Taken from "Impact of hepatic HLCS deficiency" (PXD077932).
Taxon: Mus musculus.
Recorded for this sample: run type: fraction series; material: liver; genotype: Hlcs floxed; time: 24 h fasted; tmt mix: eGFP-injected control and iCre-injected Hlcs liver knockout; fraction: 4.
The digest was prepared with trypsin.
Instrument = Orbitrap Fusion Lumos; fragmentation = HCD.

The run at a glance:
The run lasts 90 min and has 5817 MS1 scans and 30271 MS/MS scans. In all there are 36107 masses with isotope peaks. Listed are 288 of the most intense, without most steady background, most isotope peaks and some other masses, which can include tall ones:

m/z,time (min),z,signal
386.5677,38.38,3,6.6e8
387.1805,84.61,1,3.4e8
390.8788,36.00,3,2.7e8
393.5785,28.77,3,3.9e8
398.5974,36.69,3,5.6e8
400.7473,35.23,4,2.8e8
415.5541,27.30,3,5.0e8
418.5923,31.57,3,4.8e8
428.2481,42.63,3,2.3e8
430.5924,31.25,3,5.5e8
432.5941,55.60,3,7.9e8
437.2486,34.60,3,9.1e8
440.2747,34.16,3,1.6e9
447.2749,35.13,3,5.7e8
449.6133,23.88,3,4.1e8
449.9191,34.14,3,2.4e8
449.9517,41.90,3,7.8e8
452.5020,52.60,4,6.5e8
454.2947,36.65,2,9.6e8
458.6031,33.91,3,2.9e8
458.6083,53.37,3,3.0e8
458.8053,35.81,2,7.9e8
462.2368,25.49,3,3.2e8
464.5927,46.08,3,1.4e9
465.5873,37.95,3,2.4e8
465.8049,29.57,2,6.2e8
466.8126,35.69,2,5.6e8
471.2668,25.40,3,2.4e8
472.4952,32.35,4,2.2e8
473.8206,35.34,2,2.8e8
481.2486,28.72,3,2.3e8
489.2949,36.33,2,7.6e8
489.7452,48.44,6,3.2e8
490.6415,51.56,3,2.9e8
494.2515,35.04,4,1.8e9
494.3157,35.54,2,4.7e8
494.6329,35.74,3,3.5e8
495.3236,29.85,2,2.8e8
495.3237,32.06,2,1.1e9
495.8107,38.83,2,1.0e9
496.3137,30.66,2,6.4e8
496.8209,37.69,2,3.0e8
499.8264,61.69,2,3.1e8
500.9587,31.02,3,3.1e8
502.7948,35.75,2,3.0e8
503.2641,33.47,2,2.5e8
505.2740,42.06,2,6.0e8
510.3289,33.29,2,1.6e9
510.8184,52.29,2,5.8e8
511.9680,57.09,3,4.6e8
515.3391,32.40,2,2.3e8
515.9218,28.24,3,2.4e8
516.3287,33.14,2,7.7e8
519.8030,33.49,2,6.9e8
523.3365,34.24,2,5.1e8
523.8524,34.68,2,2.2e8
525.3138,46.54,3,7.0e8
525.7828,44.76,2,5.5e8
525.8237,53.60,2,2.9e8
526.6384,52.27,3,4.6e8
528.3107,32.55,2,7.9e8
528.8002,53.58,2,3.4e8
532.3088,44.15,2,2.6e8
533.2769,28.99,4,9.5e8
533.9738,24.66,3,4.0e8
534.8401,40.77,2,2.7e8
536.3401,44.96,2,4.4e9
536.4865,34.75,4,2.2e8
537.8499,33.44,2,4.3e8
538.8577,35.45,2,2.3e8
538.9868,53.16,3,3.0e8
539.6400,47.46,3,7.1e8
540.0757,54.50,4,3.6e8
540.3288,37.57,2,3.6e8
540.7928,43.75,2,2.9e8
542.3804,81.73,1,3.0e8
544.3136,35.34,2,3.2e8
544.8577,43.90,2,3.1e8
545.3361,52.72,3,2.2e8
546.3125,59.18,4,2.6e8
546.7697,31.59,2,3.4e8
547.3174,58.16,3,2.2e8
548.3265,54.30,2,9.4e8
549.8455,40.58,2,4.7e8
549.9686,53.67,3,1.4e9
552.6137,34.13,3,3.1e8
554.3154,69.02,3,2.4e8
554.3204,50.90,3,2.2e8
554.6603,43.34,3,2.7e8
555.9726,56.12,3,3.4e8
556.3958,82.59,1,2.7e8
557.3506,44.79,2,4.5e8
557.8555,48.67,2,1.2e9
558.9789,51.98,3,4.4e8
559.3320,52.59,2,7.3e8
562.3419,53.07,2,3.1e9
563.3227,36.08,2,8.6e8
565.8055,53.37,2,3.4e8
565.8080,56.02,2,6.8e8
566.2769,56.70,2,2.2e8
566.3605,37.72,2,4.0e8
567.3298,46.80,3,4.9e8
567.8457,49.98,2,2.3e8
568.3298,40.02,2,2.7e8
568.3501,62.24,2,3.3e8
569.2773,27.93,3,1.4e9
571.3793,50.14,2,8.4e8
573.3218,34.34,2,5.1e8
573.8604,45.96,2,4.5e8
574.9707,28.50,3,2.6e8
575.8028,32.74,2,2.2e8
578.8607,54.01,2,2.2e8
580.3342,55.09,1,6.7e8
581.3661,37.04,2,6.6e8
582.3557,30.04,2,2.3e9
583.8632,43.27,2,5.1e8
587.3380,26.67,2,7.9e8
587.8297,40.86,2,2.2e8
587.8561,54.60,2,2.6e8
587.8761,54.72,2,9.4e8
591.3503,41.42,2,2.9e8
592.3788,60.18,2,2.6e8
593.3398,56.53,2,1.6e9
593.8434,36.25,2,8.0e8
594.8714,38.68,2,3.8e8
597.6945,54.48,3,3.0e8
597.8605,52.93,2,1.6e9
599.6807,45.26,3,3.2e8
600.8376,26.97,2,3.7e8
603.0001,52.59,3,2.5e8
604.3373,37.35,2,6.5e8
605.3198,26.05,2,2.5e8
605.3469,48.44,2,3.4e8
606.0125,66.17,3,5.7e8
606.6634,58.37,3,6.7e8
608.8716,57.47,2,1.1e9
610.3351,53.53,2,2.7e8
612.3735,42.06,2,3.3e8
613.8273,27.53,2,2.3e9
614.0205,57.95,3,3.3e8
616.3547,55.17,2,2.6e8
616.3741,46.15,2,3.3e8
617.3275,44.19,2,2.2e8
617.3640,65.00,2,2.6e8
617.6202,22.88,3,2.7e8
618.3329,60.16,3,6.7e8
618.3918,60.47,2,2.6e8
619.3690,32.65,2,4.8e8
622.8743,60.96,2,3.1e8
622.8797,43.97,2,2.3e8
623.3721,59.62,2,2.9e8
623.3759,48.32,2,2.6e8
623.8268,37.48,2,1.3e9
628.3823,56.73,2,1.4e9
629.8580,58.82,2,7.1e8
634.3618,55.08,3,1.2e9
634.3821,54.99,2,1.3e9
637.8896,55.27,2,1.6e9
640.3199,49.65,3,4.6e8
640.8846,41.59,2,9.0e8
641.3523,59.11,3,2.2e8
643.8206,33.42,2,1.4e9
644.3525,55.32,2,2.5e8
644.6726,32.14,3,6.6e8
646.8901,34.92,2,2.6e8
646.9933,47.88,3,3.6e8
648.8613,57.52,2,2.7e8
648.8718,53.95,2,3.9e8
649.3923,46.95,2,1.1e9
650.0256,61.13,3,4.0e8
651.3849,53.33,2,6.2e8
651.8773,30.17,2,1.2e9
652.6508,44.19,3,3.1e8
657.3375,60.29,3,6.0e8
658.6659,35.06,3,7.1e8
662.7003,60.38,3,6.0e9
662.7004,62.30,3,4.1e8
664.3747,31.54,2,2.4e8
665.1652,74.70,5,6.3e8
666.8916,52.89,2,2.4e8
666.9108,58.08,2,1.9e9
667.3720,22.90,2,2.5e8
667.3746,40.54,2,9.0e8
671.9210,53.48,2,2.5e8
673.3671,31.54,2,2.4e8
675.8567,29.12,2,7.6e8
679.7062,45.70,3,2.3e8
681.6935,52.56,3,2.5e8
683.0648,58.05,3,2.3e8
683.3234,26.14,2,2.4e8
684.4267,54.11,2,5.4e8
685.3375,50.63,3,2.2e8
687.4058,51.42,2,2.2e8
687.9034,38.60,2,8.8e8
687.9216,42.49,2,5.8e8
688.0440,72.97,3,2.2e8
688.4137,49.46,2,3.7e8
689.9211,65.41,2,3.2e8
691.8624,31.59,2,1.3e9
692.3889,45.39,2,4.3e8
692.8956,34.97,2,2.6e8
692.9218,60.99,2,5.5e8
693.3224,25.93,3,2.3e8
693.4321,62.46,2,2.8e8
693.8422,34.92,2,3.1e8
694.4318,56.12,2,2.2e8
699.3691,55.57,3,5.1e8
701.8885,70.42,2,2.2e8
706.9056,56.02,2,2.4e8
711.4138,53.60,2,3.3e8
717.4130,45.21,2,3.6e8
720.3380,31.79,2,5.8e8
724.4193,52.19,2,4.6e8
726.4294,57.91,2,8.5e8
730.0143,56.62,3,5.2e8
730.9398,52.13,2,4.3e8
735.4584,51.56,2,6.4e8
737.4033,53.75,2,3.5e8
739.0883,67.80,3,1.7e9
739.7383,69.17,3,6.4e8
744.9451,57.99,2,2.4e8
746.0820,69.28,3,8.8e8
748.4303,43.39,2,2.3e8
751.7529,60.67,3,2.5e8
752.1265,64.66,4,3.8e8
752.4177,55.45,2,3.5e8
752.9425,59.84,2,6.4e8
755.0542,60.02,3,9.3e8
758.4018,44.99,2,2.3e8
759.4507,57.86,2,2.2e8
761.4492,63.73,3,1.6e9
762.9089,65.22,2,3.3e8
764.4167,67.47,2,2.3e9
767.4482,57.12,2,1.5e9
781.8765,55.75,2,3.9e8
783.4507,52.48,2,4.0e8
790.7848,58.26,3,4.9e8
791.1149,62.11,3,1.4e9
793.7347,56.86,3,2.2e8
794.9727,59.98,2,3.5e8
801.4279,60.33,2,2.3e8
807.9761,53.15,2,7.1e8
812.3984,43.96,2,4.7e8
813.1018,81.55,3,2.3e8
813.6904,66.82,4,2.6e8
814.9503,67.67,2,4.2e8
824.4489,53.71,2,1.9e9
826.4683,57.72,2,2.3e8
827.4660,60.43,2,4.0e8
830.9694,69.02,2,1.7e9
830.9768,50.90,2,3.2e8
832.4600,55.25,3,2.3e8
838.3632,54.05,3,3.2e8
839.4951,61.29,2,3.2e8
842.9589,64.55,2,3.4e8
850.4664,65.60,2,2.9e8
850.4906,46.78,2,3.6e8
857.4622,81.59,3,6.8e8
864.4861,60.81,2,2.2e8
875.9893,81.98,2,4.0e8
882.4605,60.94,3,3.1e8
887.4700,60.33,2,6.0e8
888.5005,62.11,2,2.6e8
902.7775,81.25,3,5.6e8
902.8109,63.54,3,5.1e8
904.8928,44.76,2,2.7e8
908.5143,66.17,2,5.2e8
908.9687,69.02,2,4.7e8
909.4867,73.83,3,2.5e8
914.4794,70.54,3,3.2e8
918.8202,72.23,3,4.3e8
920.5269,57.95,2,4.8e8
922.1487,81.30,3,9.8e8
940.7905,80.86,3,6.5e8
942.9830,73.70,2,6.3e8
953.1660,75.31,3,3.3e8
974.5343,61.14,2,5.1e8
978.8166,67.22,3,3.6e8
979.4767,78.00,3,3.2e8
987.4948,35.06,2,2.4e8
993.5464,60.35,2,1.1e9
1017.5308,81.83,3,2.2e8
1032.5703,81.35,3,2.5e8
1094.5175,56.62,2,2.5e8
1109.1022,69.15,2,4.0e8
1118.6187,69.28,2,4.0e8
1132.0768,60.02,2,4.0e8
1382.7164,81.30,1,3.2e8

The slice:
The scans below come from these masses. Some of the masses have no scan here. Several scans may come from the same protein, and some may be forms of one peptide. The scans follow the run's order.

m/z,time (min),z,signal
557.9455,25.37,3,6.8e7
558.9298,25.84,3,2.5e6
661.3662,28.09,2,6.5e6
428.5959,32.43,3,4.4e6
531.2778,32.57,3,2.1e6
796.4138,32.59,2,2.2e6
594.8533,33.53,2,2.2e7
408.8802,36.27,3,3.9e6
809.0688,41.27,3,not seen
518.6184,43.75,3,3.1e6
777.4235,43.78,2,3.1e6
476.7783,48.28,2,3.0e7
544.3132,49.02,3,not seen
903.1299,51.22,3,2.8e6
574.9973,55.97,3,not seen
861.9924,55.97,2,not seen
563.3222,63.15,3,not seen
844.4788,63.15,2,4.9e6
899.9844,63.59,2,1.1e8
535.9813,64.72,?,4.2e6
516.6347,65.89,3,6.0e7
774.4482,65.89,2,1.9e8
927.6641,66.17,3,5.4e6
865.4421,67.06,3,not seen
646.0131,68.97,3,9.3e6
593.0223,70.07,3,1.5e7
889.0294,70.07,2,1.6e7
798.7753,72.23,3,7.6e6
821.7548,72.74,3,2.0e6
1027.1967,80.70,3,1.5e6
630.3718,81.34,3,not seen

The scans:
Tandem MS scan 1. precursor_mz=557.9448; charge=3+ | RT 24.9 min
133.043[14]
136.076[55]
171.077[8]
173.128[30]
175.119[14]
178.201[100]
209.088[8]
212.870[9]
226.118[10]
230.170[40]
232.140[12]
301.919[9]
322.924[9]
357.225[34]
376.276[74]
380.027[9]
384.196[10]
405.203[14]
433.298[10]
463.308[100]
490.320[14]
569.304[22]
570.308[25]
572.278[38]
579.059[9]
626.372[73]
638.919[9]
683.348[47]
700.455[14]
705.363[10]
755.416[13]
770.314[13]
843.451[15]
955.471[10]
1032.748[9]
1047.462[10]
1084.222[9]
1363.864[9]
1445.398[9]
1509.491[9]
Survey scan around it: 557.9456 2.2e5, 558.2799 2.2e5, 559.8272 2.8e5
Interpreted peaks: [(376.276, "y_1"), (463.308, "y_2"), (626.372, "y_3"), (755.416, "y_4"), (357.225, "b_3"), (569.304, "b_5"), (683.348, "b_6"), (173.128, "a_2"), (136.076, "Imm-Y"), (230.170, "intact tag")]
Match: SIRPDNM(+15.99)SEYSK(+229.16)
Conf.: 99%
Not ruled out: none

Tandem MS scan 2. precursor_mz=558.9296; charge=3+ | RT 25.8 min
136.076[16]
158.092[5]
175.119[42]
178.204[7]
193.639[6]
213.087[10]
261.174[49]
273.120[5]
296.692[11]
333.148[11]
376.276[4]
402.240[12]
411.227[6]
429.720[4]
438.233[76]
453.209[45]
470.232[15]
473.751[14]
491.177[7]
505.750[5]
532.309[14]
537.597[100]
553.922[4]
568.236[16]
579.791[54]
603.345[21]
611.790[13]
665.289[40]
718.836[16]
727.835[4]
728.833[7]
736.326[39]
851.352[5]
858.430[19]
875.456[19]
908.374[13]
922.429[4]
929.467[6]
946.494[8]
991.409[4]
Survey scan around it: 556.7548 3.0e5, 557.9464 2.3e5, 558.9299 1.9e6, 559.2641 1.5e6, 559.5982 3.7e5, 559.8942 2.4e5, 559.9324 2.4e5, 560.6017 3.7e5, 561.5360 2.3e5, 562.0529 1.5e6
Interpreted peaks: [(175.119, "y_1"), (453.209, "y_3"), (568.236, "y_4"), (665.289, "y_5"), (333.148, "y_5 2+"), (736.326, "y_6"), (851.352, "y_7"), (908.374, "y_8"), (193.639, "b_1 2+"), (470.232, "b_6 2+"), (505.750, "b_7 2+"), (611.790, "b_9 2+"), (158.092, "y_1-NH3"), (273.120, "y_2-NH3"), (991.409, "y_9-CH4SO"), (532.309, "b_2-NH3"), (603.345, "b_3-NH3"), (875.456, "b_6-CH4SO"), (922.429, "b_6-NH3"), (946.494, "b_7-CH4SO"), (537.597, "precursor-CH4SO 3+"), (213.087, "int. PD"), (491.177, "int. PDYD"), (136.076, "Imm-Y")]
Match: (+229.16)-RYAM(+15.99)GDAPDYDR
Conf.: 99%
Not ruled out: none

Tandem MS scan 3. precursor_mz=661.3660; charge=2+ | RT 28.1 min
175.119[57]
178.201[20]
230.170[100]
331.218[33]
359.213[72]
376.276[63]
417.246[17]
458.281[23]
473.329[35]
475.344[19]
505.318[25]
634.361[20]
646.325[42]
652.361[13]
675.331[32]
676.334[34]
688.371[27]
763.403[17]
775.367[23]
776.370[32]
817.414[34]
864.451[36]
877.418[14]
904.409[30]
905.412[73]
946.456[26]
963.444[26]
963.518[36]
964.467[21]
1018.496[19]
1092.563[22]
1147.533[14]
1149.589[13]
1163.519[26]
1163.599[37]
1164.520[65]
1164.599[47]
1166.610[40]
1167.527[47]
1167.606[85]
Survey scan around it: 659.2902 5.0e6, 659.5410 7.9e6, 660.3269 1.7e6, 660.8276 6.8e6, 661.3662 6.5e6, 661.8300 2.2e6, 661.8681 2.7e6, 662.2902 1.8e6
Interpreted peaks: [(376.276, "y_1"), (505.318, "y_2"), (634.361, "y_3"), (763.403, "y_4"), (864.451, "y_5"), (963.518, "y_6"), (359.213, "b_1"), (458.281, "b_2"), (688.371, "b_4"), (817.414, "b_5"), (946.456, "b_6"), (331.218, "a_1"), (652.361, "precursor-H2O 2+"), (230.170, "intact tag")]
Match: (+229.16)-EVTEEEK(+229.16)
Conf.: 99%
Not ruled out: none
Likely co-fragmented peptide: (+229.16)-EATDEELER [z=2] - y_1 175.119, y_3 417.246, b_4 646.325, y_5 675.331, b_5 775.367, b_6 904.409

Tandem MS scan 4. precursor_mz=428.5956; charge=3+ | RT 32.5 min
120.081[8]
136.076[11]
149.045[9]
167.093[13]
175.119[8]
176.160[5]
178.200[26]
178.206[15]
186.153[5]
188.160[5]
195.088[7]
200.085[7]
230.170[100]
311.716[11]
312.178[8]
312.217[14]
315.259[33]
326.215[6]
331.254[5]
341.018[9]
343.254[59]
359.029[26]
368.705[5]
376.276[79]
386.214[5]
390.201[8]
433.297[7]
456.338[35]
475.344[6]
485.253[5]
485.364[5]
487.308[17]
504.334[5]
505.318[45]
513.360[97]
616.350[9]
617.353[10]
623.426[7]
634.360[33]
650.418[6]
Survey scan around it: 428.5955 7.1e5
Interpreted peaks: [(376.276, "y_1"), (505.318, "y_2"), (634.360, "y_3"), (386.214, "y_4 2+"), (343.254, "b_1"), (456.338, "b_2"), (513.360, "b_3"), (650.418, "b_4"), (487.308, "y_2-H2O"), (616.350, "y_3-H2O"), (315.259, "a_1"), (485.364, "a_3"), (167.093, "int. GH-CO"), (195.088, "int. GH"), (230.170, "intact tag")]
Match: (+229.16)-LIGHEEK(+229.16)
Conf.: 99%
Not ruled out: none

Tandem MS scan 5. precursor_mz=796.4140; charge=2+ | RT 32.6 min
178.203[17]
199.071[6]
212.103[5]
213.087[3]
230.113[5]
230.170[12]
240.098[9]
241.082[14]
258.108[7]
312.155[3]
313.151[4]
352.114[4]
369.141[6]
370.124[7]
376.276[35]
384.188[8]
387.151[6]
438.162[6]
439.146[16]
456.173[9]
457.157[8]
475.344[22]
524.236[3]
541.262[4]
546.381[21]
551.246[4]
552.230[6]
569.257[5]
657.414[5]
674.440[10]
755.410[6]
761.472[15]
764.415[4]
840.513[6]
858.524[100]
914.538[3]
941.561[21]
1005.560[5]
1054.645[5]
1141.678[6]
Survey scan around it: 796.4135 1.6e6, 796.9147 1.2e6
Interpreted peaks: [(376.276, "y_1"), (475.344, "y_2"), (546.381, "y_3"), (674.440, "y_4"), (761.472, "y_5"), (858.524, "y_6"), (1005.560, "y_7"), (258.108, "b_2"), (387.151, "b_3"), (657.414, "y_4-NH3"), (840.513, "y_6-H2O"), (941.561, "y_7-CH4SO"), (1054.645, "y_8-CH4SO"), (1141.678, "y_9-CH4SO"), (240.098, "b_2-H2O"), (241.082, "b_2-NH3"), (369.141, "b_3-H2O"), (370.124, "b_3-NH3"), (456.173, "b_4-H2O"), (457.157, "b_4-NH3"), (569.257, "b_5-H2O"), (230.113, "a_2"), (764.415, "precursor-CH4SO 2+"), (313.151, "int. PSQ"), (384.188, "int. PSQA"), (230.170, "intact tag")]
Match: QEESLM(+15.99)PSQAVK(+229.16)
Conf.: 99%
Not ruled out: none

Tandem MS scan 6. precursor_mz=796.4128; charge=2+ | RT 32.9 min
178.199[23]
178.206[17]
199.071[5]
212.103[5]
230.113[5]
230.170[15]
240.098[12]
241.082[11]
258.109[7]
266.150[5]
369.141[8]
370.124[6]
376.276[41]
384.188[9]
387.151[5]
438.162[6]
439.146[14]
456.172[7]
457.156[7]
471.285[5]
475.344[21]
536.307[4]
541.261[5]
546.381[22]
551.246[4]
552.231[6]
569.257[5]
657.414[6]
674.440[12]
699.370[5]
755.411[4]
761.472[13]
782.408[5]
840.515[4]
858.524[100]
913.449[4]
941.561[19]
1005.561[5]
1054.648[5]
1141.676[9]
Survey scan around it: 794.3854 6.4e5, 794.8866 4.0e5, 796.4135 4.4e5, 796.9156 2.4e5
The same precursor as scan 5 and at about the same time. Shared peaks include scan 5's b_3, y_1, y_2, y_3, y_4, y_5, y_6 and y_7.
Interpreted peaks: [(376.276, "y_1"), (475.344, "y_2"), (546.381, "y_3"), (674.440, "y_4"), (761.472, "y_5"), (858.524, "y_6"), (1005.561, "y_7"), (258.109, "b_2"), (387.151, "b_3"), (657.414, "y_4-NH3"), (840.515, "y_6-H2O"), (941.561, "y_7-CH4SO"), (1054.648, "y_8-CH4SO"), (1141.676, "y_9-CH4SO"), (240.098, "b_2-H2O"), (241.082, "b_2-NH3"), (369.141, "b_3-H2O"), (370.124, "b_3-NH3"), (456.172, "b_4-H2O"), (457.156, "b_4-NH3"), (569.257, "b_5-H2O"), (230.113, "a_2"), (384.188, "int. PSQA"), (230.170, "intact tag")]
Match: QEESLM(+15.99)PSQAVK(+229.16)
Conf.: 99%
Not ruled out: none

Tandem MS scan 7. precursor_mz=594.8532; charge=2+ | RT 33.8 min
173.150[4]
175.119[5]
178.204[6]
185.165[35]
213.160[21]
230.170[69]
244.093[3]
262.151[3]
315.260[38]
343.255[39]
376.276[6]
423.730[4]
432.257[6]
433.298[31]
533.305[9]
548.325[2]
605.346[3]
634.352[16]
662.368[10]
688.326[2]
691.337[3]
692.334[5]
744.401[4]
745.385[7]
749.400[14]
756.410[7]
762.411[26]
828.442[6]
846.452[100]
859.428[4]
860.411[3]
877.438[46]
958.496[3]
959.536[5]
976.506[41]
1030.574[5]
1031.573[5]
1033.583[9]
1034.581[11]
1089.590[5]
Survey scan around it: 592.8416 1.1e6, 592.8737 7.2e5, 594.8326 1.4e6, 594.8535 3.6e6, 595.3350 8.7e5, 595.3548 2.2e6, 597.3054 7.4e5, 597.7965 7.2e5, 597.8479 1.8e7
Interpreted peaks: [(376.276, "y_1"), (433.298, "y_2"), (548.325, "y_3"), (605.346, "y_4"), (662.368, "y_5"), (749.400, "y_6"), (846.452, "y_7"), (423.730, "y_7 2+"), (343.255, "b_1"), (756.410, "b_6"), (828.442, "y_7-H2O"), (315.260, "a_1"), (230.170, "intact tag")]
Match: (+229.16)-IPSGGDGK(+229.16)
Conf.: 99%
Not ruled out: none

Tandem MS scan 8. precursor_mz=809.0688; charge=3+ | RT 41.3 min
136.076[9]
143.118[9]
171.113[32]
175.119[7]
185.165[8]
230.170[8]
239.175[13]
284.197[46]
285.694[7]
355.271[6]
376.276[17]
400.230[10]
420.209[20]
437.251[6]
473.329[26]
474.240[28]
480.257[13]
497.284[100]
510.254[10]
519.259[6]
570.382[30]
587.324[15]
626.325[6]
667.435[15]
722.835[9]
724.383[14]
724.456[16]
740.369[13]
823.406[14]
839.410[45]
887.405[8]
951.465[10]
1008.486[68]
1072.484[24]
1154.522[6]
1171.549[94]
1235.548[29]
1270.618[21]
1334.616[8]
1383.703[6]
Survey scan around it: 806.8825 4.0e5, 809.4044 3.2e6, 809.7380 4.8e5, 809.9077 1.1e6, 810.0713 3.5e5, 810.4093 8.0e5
Interpreted peaks: [(376.276, "y_1"), (473.329, "y_2"), (570.382, "y_3"), (285.694, "y_3 2+"), (667.435, "y_4"), (724.456, "y_5"), (474.240, "b_2"), (587.324, "b_3"), (724.383, "b_4"), (839.410, "b_5"), (420.209, "b_5 2+"), (519.259, "b_7 2+"), (510.254, "b_7-H2O 2+"), (136.076, "Imm-Y"), (230.170, "intact tag")]
Match: (+229.16)-EDIHDPTYQDEEGPPPK(+229.16)
Conf.: 99%
Not ruled out: none

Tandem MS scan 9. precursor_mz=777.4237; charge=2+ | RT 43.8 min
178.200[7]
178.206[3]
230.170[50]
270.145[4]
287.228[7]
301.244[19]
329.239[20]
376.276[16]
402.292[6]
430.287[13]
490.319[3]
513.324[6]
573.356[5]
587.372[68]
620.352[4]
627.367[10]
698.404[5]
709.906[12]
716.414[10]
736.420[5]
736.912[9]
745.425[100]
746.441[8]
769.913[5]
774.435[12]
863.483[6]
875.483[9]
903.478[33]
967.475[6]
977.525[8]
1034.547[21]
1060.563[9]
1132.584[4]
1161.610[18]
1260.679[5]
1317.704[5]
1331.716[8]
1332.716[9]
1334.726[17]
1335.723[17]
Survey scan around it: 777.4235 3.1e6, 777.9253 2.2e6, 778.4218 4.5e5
Interpreted peaks: [(376.276, "y_1"), (490.319, "y_2"), (587.372, "y_3"), (716.414, "y_4"), (863.483, "y_5"), (977.525, "y_6"), (329.239, "b_1"), (430.287, "b_2"), (967.475, "b_6"), (698.404, "y_4-H2O"), (1060.563, "y_7-CH4SO"), (1161.610, "y_8-CH4SO"), (513.324, "b_3-CH4SO"), (627.367, "b_4-CH4SO"), (774.435, "b_5-CH4SO"), (903.478, "b_6-CH4SO"), (301.244, "a_1"), (402.292, "a_2"), (745.425, "precursor-CH4SO 2+"), (230.170, "intact tag")]
Match: (+229.16)-VTM(+15.99)NFEPNK(+229.16)
Conf.: 99%
Not ruled out: none

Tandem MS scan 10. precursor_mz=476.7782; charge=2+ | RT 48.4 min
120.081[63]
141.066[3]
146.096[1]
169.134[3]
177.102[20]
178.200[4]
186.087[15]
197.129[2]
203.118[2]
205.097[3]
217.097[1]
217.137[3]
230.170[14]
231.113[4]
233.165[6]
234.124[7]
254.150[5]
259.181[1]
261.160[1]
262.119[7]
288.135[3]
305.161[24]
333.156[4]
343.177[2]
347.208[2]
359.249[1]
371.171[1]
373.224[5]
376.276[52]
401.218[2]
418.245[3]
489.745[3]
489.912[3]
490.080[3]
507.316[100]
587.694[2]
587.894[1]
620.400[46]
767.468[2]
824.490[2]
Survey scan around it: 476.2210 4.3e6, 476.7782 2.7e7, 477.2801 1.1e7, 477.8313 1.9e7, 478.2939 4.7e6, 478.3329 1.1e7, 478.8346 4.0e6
Interpreted peaks: [(376.276, "y_1"), (507.316, "y_2"), (620.400, "y_3"), (767.468, "y_4"), (824.490, "y_5"), (186.087, "b_3"), (333.156, "b_4"), (359.249, "y_1-NH3"), (305.161, "a_4"), (177.102, "int. GF-CO"), (205.097, "int. GF"), (233.165, "int. FL-CO"), (261.160, "int. FL"), (262.119, "int. GGF"), (120.081, "Imm-F"), (230.170, "intact tag")]
Match: AGGFLMK(+229.16)
Conf.: 98%
Not ruled out: none

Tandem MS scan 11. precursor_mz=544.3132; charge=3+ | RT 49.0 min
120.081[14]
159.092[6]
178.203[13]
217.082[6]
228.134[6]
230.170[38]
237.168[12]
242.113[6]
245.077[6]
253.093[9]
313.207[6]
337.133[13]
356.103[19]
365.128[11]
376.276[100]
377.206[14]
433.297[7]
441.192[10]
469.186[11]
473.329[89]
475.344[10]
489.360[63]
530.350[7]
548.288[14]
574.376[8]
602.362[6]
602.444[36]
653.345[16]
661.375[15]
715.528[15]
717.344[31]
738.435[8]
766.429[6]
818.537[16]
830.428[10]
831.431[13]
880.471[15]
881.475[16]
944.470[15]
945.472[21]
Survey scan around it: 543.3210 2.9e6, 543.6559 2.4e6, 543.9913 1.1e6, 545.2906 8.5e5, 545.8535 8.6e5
Interpreted peaks: [(376.276, "y_1"), (473.329, "y_2"), (237.168, "y_2 2+"), (574.376, "y_3"), (377.206, "b_1"), (717.344, "b_5"), (830.428, "b_6"), (944.470, "b_7"), (653.345, "b_5-CH4SO"), (766.429, "b_6-CH4SO"), (880.471, "b_7-CH4SO"), (228.134, "int. GGI"), (230.170, "intact tag"), (881.475, "b_7-CH4SO isotope")]
Match: (+229.16)-M(+15.99)PEGGINLTPK(+229.16)
Conf.: 99%
Not ruled out: none

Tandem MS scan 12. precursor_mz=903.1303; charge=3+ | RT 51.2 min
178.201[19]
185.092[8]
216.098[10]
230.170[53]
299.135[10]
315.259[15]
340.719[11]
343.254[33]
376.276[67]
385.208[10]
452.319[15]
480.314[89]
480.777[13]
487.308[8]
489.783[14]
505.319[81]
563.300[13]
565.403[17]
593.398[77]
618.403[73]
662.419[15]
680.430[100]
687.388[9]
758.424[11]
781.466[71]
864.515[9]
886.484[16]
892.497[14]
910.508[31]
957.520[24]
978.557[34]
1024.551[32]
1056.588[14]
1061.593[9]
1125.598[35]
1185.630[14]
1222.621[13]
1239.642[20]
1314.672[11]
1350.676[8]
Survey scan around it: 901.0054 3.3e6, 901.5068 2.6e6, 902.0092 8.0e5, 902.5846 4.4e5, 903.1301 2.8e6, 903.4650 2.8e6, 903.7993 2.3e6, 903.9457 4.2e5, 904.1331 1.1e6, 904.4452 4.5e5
Interpreted peaks: [(376.276, "y_1"), (505.319, "y_2"), (618.403, "y_3"), (781.466, "y_4"), (910.508, "y_5"), (1024.551, "y_6"), (1239.642, "y_8"), (343.254, "b_1"), (480.314, "b_2"), (593.398, "b_3"), (680.430, "b_4"), (340.719, "b_4 2+"), (864.515, "b_6"), (978.557, "b_7"), (489.783, "b_7 2+"), (1125.598, "b_8"), (563.300, "b_8 2+"), (487.308, "y_2-H2O"), (892.497, "y_5-H2O"), (1222.621, "y_8-NH3"), (1350.676, "y_9-NH3"), (662.419, "b_4-H2O"), (480.777, "b_7-H2O 2+"), (1061.593, "b_8-CH4SO"), (315.259, "a_1"), (452.319, "a_2"), (565.403, "a_3"), (185.092, "int. SP"), (216.098, "int. TN"), (299.135, "int. PSN"), (385.208, "int. ISPS"), (230.170, "intact tag")]
Match: (+229.16)-LHISPSNM(+15.99)TNQNTNEYLEK(+229.16)
Conf.: 99%
Not ruled out: none

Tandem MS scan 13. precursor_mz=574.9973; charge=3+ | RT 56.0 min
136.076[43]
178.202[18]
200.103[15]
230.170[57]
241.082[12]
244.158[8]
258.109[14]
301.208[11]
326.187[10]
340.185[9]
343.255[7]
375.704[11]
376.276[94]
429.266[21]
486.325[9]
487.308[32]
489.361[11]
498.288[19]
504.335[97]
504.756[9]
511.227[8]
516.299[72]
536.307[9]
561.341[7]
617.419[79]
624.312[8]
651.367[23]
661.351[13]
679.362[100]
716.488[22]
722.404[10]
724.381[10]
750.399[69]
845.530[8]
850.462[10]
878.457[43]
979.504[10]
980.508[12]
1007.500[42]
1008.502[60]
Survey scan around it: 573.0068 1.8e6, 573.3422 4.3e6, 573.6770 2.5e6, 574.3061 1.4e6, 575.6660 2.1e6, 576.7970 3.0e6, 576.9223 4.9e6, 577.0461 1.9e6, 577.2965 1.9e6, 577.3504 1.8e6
Interpreted peaks: [(376.276, "y_1"), (504.335, "y_2"), (617.419, "y_3"), (716.488, "y_4"), (845.530, "y_5"), (301.208, "b_1"), (429.266, "b_2"), (516.299, "b_3"), (679.362, "b_4"), (750.399, "b_5"), (878.457, "b_6"), (1007.500, "b_7"), (486.325, "y_2-H2O"), (487.308, "y_2-NH3"), (244.158, "y_2-NH3 2+"), (498.288, "b_3-H2O"), (661.351, "b_4-H2O"), (651.367, "a_4"), (722.404, "a_5"), (850.462, "a_6"), (979.504, "a_7"), (200.103, "int. AQ"), (258.109, "int. QE"), (136.076, "Imm-Y"), (230.170, "intact tag"), (980.508, "a_7 isotope")]
Match: (+229.16)-AQSYAQEVLQK(+229.16)
Conf.: 99%
Not ruled out: none

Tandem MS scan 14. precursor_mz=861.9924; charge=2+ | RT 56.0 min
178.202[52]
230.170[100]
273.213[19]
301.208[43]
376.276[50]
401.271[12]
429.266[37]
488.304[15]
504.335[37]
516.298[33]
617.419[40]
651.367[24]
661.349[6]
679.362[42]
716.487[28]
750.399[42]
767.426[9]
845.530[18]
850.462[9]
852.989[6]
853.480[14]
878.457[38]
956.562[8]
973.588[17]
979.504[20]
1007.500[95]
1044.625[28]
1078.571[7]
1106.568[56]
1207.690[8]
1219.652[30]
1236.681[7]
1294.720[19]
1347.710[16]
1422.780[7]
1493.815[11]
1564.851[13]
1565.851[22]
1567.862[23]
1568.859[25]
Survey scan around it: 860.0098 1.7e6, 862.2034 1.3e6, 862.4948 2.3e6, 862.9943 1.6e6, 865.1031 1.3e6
Same neutral mass as scan 13, at another charge and at about the same time. The peaks in common include scan 13's b_5, b_6, b_7, y_1, y_2, y_3, y_4 and y_5.
Interpreted peaks: [(376.276, "y_1"), (504.335, "y_2"), (617.419, "y_3"), (716.487, "y_4"), (845.530, "y_5"), (973.588, "y_6"), (1044.625, "y_7"), (1207.690, "y_8"), (1294.720, "y_9"), (1422.780, "y_10"), (301.208, "b_1"), (429.266, "b_2"), (516.298, "b_3"), (679.362, "b_4"), (750.399, "b_5"), (878.457, "b_6"), (1007.500, "b_7"), (1106.568, "b_8"), (1219.652, "b_9"), (1347.710, "b_10"), (956.562, "y_6-NH3"), (661.349, "b_4-H2O"), (273.213, "a_1"), (401.271, "a_2"), (488.304, "a_3"), (651.367, "a_4"), (850.462, "a_6"), (979.504, "a_7"), (1078.571, "a_8"), (852.989, "precursor-H2O 2+"), (853.480, "precursor-NH3 2+"), (230.170, "intact tag")]
Match: (+229.16)-AQSYAQEVLQK(+229.16)
Conf.: 99%
Not ruled out: none

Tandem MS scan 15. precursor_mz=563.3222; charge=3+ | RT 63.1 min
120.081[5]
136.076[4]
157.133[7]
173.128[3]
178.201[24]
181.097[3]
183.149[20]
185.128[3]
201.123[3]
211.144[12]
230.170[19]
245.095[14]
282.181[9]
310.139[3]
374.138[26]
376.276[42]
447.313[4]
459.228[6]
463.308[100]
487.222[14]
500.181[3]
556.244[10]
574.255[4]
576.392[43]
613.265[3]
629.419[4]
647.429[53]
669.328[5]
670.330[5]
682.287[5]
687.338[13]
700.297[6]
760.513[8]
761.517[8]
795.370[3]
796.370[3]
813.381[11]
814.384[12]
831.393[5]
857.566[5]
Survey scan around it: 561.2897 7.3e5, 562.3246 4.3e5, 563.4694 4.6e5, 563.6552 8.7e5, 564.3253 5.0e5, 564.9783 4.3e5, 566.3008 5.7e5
Interpreted peaks: [(376.276, "y_1"), (463.308, "y_2"), (576.392, "y_3"), (647.429, "y_4"), (760.513, "y_5"), (857.566, "y_6"), (831.393, "b_8"), (629.419, "y_4-H2O"), (500.181, "b_5-H2O"), (613.265, "b_6-H2O"), (700.297, "b_7-H2O"), (813.381, "b_8-H2O"), (157.133, "int. IA-CO"), (173.128, "int. IS-CO"), (183.149, "int. LP-CO"), (185.128, "int. IA"), (201.123, "int. IS"), (211.144, "int. LP"), (245.095, "int. PM(+15.99)"), (282.181, "int. PIA"), (374.138, "int. PM(+15.99)E"), (487.222, "int. PM(+15.99)EI"), (574.255, "int. PM(+15.99)EIS"), (687.338, "int. PM(+15.99)EISL"), (230.170, "intact tag")]
Match: GSPM(+15.99)EISLPIALSK(+229.16)
Conf.: 85%
Not ruled out: something unlisted (15%)

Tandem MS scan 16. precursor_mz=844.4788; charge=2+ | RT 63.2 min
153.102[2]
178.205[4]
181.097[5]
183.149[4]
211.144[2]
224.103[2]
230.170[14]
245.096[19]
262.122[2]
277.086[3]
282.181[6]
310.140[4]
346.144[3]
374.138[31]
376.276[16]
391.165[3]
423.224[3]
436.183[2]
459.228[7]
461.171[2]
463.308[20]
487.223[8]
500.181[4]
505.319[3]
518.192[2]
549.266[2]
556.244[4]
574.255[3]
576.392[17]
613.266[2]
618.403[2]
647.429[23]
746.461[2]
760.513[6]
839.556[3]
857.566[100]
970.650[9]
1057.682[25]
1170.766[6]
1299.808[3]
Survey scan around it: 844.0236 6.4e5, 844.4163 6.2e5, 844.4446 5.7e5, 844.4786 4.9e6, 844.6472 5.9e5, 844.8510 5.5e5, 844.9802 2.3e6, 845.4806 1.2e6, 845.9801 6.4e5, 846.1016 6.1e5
The same neutral mass as scan 15, in a different charge state and at about the same time. The peaks in common include that scan's y_1, y_2, y_3, y_4, y_5 and y_6.
Interpreted peaks: [(376.276, "y_1"), (463.308, "y_2"), (576.392, "y_3"), (647.429, "y_4"), (760.513, "y_5"), (857.566, "y_6"), (970.650, "y_7"), (1057.682, "y_8"), (1170.766, "y_9"), (1299.808, "y_10"), (518.192, "b_5"), (839.556, "y_6-H2O"), (224.103, "b_3-H2O"), (500.181, "b_5-H2O"), (613.266, "b_6-H2O"), (183.149, "int. LP-CO"), (211.144, "int. LP"), (245.096, "int. PM(+15.99)"), (277.086, "int. M(+15.99)E"), (282.181, "int. PIA"), (374.138, "int. PM(+15.99)E"), (461.171, "int. SPM(+15.99)E"), (487.223, "int. PM(+15.99)EI"), (574.255, "int. PM(+15.99)EIS"), (230.170, "intact tag")]
Match: GSPM(+15.99)EISLPIALSK(+229.16)
Conf.: 99%
Not ruled out: none

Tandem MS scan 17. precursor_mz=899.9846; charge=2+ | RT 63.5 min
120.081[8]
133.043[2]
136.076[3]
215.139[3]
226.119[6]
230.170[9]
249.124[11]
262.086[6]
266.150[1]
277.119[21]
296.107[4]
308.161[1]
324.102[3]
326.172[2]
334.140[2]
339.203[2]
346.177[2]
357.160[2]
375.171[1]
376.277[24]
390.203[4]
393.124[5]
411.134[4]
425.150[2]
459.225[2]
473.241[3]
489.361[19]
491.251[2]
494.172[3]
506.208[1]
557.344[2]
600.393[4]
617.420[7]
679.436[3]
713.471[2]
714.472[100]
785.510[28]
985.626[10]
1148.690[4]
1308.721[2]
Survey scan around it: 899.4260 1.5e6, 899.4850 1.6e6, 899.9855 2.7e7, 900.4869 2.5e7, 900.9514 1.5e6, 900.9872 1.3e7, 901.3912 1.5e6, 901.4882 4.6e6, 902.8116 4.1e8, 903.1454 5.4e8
Interpreted peaks: [(376.277, "y_1"), (1148.690, "y_8"), (1308.721, "y_9"), (390.203, "b_3"), (491.251, "b_4"), (473.241, "b_4-H2O"), (215.139, "a_2"), (120.081, "Imm-F"), (133.043, "Imm-C(cam)"), (230.170, "intact tag")]
Match: (+42.01)-SLFTC(+57.02)WLLSTTAK(+229.16)
Conf.: 70%
Not ruled out: something unlisted (30%)

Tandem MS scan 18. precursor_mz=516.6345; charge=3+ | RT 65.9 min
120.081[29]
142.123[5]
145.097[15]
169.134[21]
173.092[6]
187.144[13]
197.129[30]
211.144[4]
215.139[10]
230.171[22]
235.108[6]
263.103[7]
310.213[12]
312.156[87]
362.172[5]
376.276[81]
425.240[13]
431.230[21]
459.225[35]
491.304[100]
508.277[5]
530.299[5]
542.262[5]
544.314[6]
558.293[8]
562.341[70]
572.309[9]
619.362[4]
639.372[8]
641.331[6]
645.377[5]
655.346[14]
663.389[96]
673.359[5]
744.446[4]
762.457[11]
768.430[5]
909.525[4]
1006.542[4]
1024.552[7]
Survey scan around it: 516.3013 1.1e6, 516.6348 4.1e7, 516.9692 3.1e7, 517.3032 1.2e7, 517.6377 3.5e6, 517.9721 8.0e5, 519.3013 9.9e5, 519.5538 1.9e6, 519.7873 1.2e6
Interpreted peaks: [(376.276, "y_1"), (491.304, "y_2"), (562.341, "y_3"), (663.389, "y_4"), (762.457, "y_5"), (909.525, "y_6"), (1024.552, "y_7"), (215.139, "b_2"), (639.372, "b_6"), (645.377, "y_4-H2O"), (744.446, "y_5-H2O"), (1006.542, "y_7-H2O"), (197.129, "b_2-H2O"), (310.213, "b_3-H2O"), (768.430, "b_7-H2O"), (187.144, "a_2"), (145.097, "int. TA-CO"), (173.092, "int. TA"), (211.144, "int. LP"), (235.108, "int. DF-CO"), (263.103, "int. DF"), (312.156, "int. PVD"), (362.172, "int. VDF"), (425.240, "int. LPVD"), (459.225, "int. PVDF"), (558.293, "int. PVDFV"), (120.081, "Imm-F"), (230.171, "intact tag")]
Match: ITLPVDFVTADK(+229.16)
Conf.: 99%
Not ruled out: none

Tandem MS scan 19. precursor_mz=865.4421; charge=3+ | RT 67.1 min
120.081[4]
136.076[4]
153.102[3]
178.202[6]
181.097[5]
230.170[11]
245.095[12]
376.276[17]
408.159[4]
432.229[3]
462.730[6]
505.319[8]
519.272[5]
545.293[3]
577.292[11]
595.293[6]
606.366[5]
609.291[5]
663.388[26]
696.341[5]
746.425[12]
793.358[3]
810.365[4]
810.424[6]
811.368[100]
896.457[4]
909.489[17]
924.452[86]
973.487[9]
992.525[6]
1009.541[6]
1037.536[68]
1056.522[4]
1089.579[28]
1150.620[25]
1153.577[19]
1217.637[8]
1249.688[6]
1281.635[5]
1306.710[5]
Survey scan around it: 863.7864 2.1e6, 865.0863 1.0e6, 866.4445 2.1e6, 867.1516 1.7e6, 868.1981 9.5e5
Interpreted peaks: [(376.276, "y_1"), (505.319, "y_2"), (606.366, "y_3"), (663.388, "y_4"), (810.424, "y_5"), (973.487, "y_6"), (609.291, "y_8 2+"), (432.229, "b_2"), (595.293, "b_3"), (696.341, "b_4"), (811.368, "b_5"), (924.452, "b_6"), (1037.536, "b_7"), (1150.620, "b_8"), (1249.688, "b_9"), (1306.710, "b_10"), (746.425, "y_5-CH4SO"), (909.489, "y_6-CH4SO"), (1056.522, "y_7-CH4SO"), (1153.577, "y_8-CH4SO"), (577.292, "y_8-CH4SO 2+"), (1281.635, "y_10-CH4SO"), (793.358, "b_5-H2O"), (896.457, "a_6"), (1009.541, "a_7"), (245.095, "int. PM(+15.99)"), (408.159, "int. PM(+15.99)Y"), (136.076, "Imm-Y"), (230.170, "intact tag")]
Match: (+229.16)-DSYTDLLLVGAPM(+15.99)YM(+15.99)GTEK(+229.16)
Conf.: 99%
Not ruled out: none

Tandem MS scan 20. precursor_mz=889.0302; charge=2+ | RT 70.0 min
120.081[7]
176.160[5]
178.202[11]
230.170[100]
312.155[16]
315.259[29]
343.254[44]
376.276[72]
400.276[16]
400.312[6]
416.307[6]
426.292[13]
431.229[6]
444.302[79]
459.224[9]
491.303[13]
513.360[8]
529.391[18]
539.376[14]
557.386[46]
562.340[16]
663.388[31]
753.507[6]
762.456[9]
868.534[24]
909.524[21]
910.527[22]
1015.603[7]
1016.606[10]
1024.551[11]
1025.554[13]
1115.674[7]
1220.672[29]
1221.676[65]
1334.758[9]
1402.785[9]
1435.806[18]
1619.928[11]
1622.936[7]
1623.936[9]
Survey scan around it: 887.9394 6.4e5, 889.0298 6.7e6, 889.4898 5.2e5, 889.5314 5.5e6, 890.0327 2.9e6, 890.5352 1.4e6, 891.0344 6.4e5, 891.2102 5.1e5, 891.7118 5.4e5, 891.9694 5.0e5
Compared with scan 18, this peptide measures about 229.16 Da heavier. Shared peaks include that scan's y_1, y_2, y_3, y_4, y_5, y_6 and y_7. Moved by the same mass: scan 18's b_2 to 444.302, b_6 to 868.534.
Interpreted peaks: [(376.276, "y_1"), (491.303, "y_2"), (562.340, "y_3"), (663.388, "y_4"), (762.456, "y_5"), (909.524, "y_6"), (1024.551, "y_7"), (1220.672, "y_9"), (343.254, "b_1"), (444.302, "b_2"), (557.386, "b_3"), (753.507, "b_5"), (868.534, "b_6"), (1015.603, "b_7"), (426.292, "b_2-H2O"), (539.376, "b_3-H2O"), (315.259, "a_1"), (416.307, "a_2"), (529.391, "a_3"), (312.155, "int. PVD"), (459.224, "int. PVDF"), (120.081, "Imm-F"), (230.170, "intact tag"), (910.527, "y_6 isotope"), (1025.554, "y_7 isotope")]
Match: (+229.16)-ITLPVDFVTADK(+229.16)
Conf.: 99%
Not ruled out: none

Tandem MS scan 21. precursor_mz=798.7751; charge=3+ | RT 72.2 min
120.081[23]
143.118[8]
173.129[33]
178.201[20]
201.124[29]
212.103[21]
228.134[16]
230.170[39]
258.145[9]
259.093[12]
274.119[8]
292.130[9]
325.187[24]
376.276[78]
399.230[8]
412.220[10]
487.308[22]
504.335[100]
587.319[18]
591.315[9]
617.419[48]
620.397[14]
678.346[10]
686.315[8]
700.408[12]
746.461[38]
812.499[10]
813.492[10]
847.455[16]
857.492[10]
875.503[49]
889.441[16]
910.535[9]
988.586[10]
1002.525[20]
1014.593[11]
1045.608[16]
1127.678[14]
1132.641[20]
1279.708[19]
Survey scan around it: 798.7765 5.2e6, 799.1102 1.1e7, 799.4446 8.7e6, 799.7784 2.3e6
Interpreted peaks: [(376.276, "y_1"), (504.335, "y_2"), (617.419, "y_3"), (746.461, "y_4"), (875.503, "y_5"), (988.586, "y_6"), (1045.608, "y_7"), (1132.641, "y_8"), (1279.708, "y_9"), (201.124, "b_2"), (591.315, "b_5"), (678.346, "b_6"), (889.441, "b_8"), (1002.525, "b_9"), (487.308, "y_2-NH3"), (857.492, "y_5-H2O"), (173.129, "a_2"), (212.103, "int. PN"), (228.134, "int. VQ"), (258.145, "int. SGI"), (259.093, "int. EE"), (292.130, "int. QY"), (325.187, "int. PNL"), (412.220, "int. SPNL"), (120.081, "Imm-F"), (230.170, "intact tag")]
Match: TVVQYSPNLIFSGIEEIQK(+229.16)
Conf.: 99%
Not ruled out: none

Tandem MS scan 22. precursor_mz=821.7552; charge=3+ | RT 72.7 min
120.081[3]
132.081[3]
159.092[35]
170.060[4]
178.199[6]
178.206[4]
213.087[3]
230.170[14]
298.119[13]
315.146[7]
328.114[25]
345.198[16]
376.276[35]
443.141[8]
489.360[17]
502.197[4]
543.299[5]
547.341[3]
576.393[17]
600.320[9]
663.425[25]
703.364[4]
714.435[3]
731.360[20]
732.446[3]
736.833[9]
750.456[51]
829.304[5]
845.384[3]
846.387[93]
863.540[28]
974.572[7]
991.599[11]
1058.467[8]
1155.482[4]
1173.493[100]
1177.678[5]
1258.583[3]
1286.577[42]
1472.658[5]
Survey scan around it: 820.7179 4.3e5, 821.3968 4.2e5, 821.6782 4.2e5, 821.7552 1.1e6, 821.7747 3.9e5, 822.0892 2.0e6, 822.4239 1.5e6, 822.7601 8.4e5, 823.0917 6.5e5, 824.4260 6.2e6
Interpreted peaks: [(376.276, "y_1"), (489.360, "y_2"), (576.393, "y_3"), (663.425, "y_4"), (750.456, "y_5"), (863.540, "y_6"), (991.599, "y_7"), (1177.678, "y_8"), (345.198, "b_1"), (543.299, "b_3"), (600.320, "b_4"), (731.360, "b_5"), (846.387, "b_6"), (1058.467, "b_8"), (1173.493, "b_9"), (1286.577, "b_10"), (1472.658, "b_11"), (732.446, "y_5-H2O"), (974.572, "y_7-NH3"), (1155.482, "b_9-H2O"), (703.364, "a_5"), (1258.583, "a_10"), (213.087, "int. DP"), (315.146, "int. WQ"), (328.114, "int. DPD"), (443.141, "int. DPDD"), (502.197, "int. PTGMD"), (159.092, "Imm-W"), (230.170, "intact tag")]
Match: (+229.16)-DPTGMDPDDIWQLSSSLK(+229.16)
Conf.: 99%
Not ruled out: none

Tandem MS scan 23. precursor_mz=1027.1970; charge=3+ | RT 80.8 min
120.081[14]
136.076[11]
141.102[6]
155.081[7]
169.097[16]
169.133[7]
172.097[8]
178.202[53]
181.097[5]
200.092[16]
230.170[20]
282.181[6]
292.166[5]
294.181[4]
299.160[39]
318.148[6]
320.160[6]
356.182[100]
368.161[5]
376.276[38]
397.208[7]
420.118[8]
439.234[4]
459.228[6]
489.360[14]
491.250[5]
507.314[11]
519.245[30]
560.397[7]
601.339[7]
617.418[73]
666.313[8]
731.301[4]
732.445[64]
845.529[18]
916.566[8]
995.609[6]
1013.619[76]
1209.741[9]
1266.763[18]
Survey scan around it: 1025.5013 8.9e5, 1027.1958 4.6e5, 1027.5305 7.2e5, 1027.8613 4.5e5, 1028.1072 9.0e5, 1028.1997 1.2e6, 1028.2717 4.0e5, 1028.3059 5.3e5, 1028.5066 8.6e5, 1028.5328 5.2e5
Interpreted peaks: -
Match: none found

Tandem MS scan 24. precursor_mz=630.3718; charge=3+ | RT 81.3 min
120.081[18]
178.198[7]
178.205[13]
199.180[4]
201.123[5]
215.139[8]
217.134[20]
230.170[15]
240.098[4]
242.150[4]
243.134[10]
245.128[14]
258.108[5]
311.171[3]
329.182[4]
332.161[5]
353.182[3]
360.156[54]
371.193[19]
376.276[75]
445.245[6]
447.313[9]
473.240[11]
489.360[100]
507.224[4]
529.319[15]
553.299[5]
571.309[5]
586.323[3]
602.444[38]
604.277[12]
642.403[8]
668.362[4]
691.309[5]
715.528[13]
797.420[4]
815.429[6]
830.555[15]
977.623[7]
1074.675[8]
Interpreted peaks: [(376.276, "y_1"), (489.360, "y_2"), (602.444, "y_3"), (715.528, "y_4"), (830.555, "y_5"), (977.623, "y_6"), (1074.675, "y_7"), (243.134, "b_2"), (371.193, "b_3"), (571.309, "b_5"), (668.362, "b_6"), (815.429, "b_7"), (353.182, "b_3-H2O"), (553.299, "b_5-H2O"), (797.420, "b_7-H2O"), (215.139, "a_2"), (201.123, "int. LS"), (217.134, "int. PF-CO"), (240.098, "int. EQ-H2O"), (242.150, "int. QL"), (245.128, "int. PF"), (258.108, "int. EQ"), (311.171, "int. QLS-H2O"), (329.182, "int. QLS"), (332.161, "int. SPF"), (360.156, "int. PFD"), (445.245, "int. LSPF"), (473.240, "int. PFDL"), (507.224, "int. FPFD"), (586.323, "int. PFDLL"), (604.277, "int. PFPFD"), (120.081, "Imm-F"), (230.170, "intact tag")]
Match: IEQLSPFPFDLLLK(+229.16)
Conf.: 99%
Not ruled out: none

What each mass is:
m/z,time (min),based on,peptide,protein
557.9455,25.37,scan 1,SIRPDNM(+15.99)SEYSK(+229.16),Hdac1 (or a close relative)
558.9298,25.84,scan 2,(+229.16)-RYAM(+15.99)GDAPDYDR,Gstm6
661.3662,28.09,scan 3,(+229.16)-EVTEEEK(+229.16),Hdac1
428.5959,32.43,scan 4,(+229.16)-LIGHEEK(+229.16),Irgm2
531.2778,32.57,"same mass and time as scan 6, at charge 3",QEESLM(+15.99)PSQAVK(+229.16),Ehd1
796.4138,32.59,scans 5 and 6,QEESLM(+15.99)PSQAVK(+229.16),Ehd1
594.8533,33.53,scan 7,(+229.16)-IPSGGDGK(+229.16),Itga1
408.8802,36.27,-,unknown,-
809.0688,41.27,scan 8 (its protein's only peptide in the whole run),(+229.16)-EDIHDPTYQDEEGPPPK(+229.16),Scd1 (rests on one peptide)
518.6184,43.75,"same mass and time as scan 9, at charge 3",(+229.16)-VTM(+15.99)NFEPNK(+229.16),Itga1
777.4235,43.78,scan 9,(+229.16)-VTM(+15.99)NFEPNK(+229.16),Itga1
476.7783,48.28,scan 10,AGGFLMK(+229.16),Pgk1
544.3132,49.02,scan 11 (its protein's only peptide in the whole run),(+229.16)-M(+15.99)PEGGINLTPK(+229.16),Slco2b1 (rests on one peptide)
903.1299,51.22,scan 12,(+229.16)-LHISPSNM(+15.99)TNQNTNEYLEK(+229.16),Hdac1
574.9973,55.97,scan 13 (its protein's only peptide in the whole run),(+229.16)-AQSYAQEVLQK(+229.16),St3gal5 (rests on one peptide)
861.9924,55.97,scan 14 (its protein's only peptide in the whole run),(+229.16)-AQSYAQEVLQK(+229.16),St3gal5 (rests on one peptide)
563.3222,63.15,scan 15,GSPM(+15.99)EISLPIALSK(+229.16),Lta4h
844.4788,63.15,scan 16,GSPM(+15.99)EISLPIALSK(+229.16),Lta4h
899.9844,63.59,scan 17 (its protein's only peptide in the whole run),(+42.01)-SLFTC(+57.02)WLLSTTAK(+229.16) (uncertain),"Psg20, if the peptide is right (rests on one peptide)"
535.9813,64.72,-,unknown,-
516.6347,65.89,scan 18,ITLPVDFVTADK(+229.16),Pgk1
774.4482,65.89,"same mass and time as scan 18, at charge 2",ITLPVDFVTADK(+229.16),Pgk1
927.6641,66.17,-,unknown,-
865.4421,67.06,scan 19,(+229.16)-DSYTDLLLVGAPM(+15.99)YM(+15.99)GTEK(+229.16),Itga1
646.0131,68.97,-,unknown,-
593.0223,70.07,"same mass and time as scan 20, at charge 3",(+229.16)-ITLPVDFVTADK(+229.16),Pgk1
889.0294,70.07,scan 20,(+229.16)-ITLPVDFVTADK(+229.16),Pgk1
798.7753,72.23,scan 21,TVVQYSPNLIFSGIEEIQK(+229.16),Itga1
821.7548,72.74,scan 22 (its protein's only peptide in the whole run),(+229.16)-DPTGMDPDDIWQLSSSLK(+229.16),Spcs2 (rests on one peptide)
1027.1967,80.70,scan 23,unknown,-
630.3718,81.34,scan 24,IEQLSPFPFDLLLK(+229.16),Ogdh

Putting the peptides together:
- Scans 1, 3 and 12: 3 peptides of Histone deacetylase 1 (Hdac1, O09106). These scans cover residues 78-89, 343-361 and 458-464 of its 482 residues. 1 of the peptides could also come from a close relative.
- Scans 7, 9, 19 and 21: 4 peptides of Integrin alpha-1 (Itga1, Q3V3R4). These scans cover residues 501-519, 620-627, 671-679 and 856-874 of its 1179 residues.
- Scans 10, 18 and 20: 2 peptides of Phosphoglycerate kinase 1 (Pgk1, P09411). These scans cover residues 185-191 and 280-291 of its 417 residues.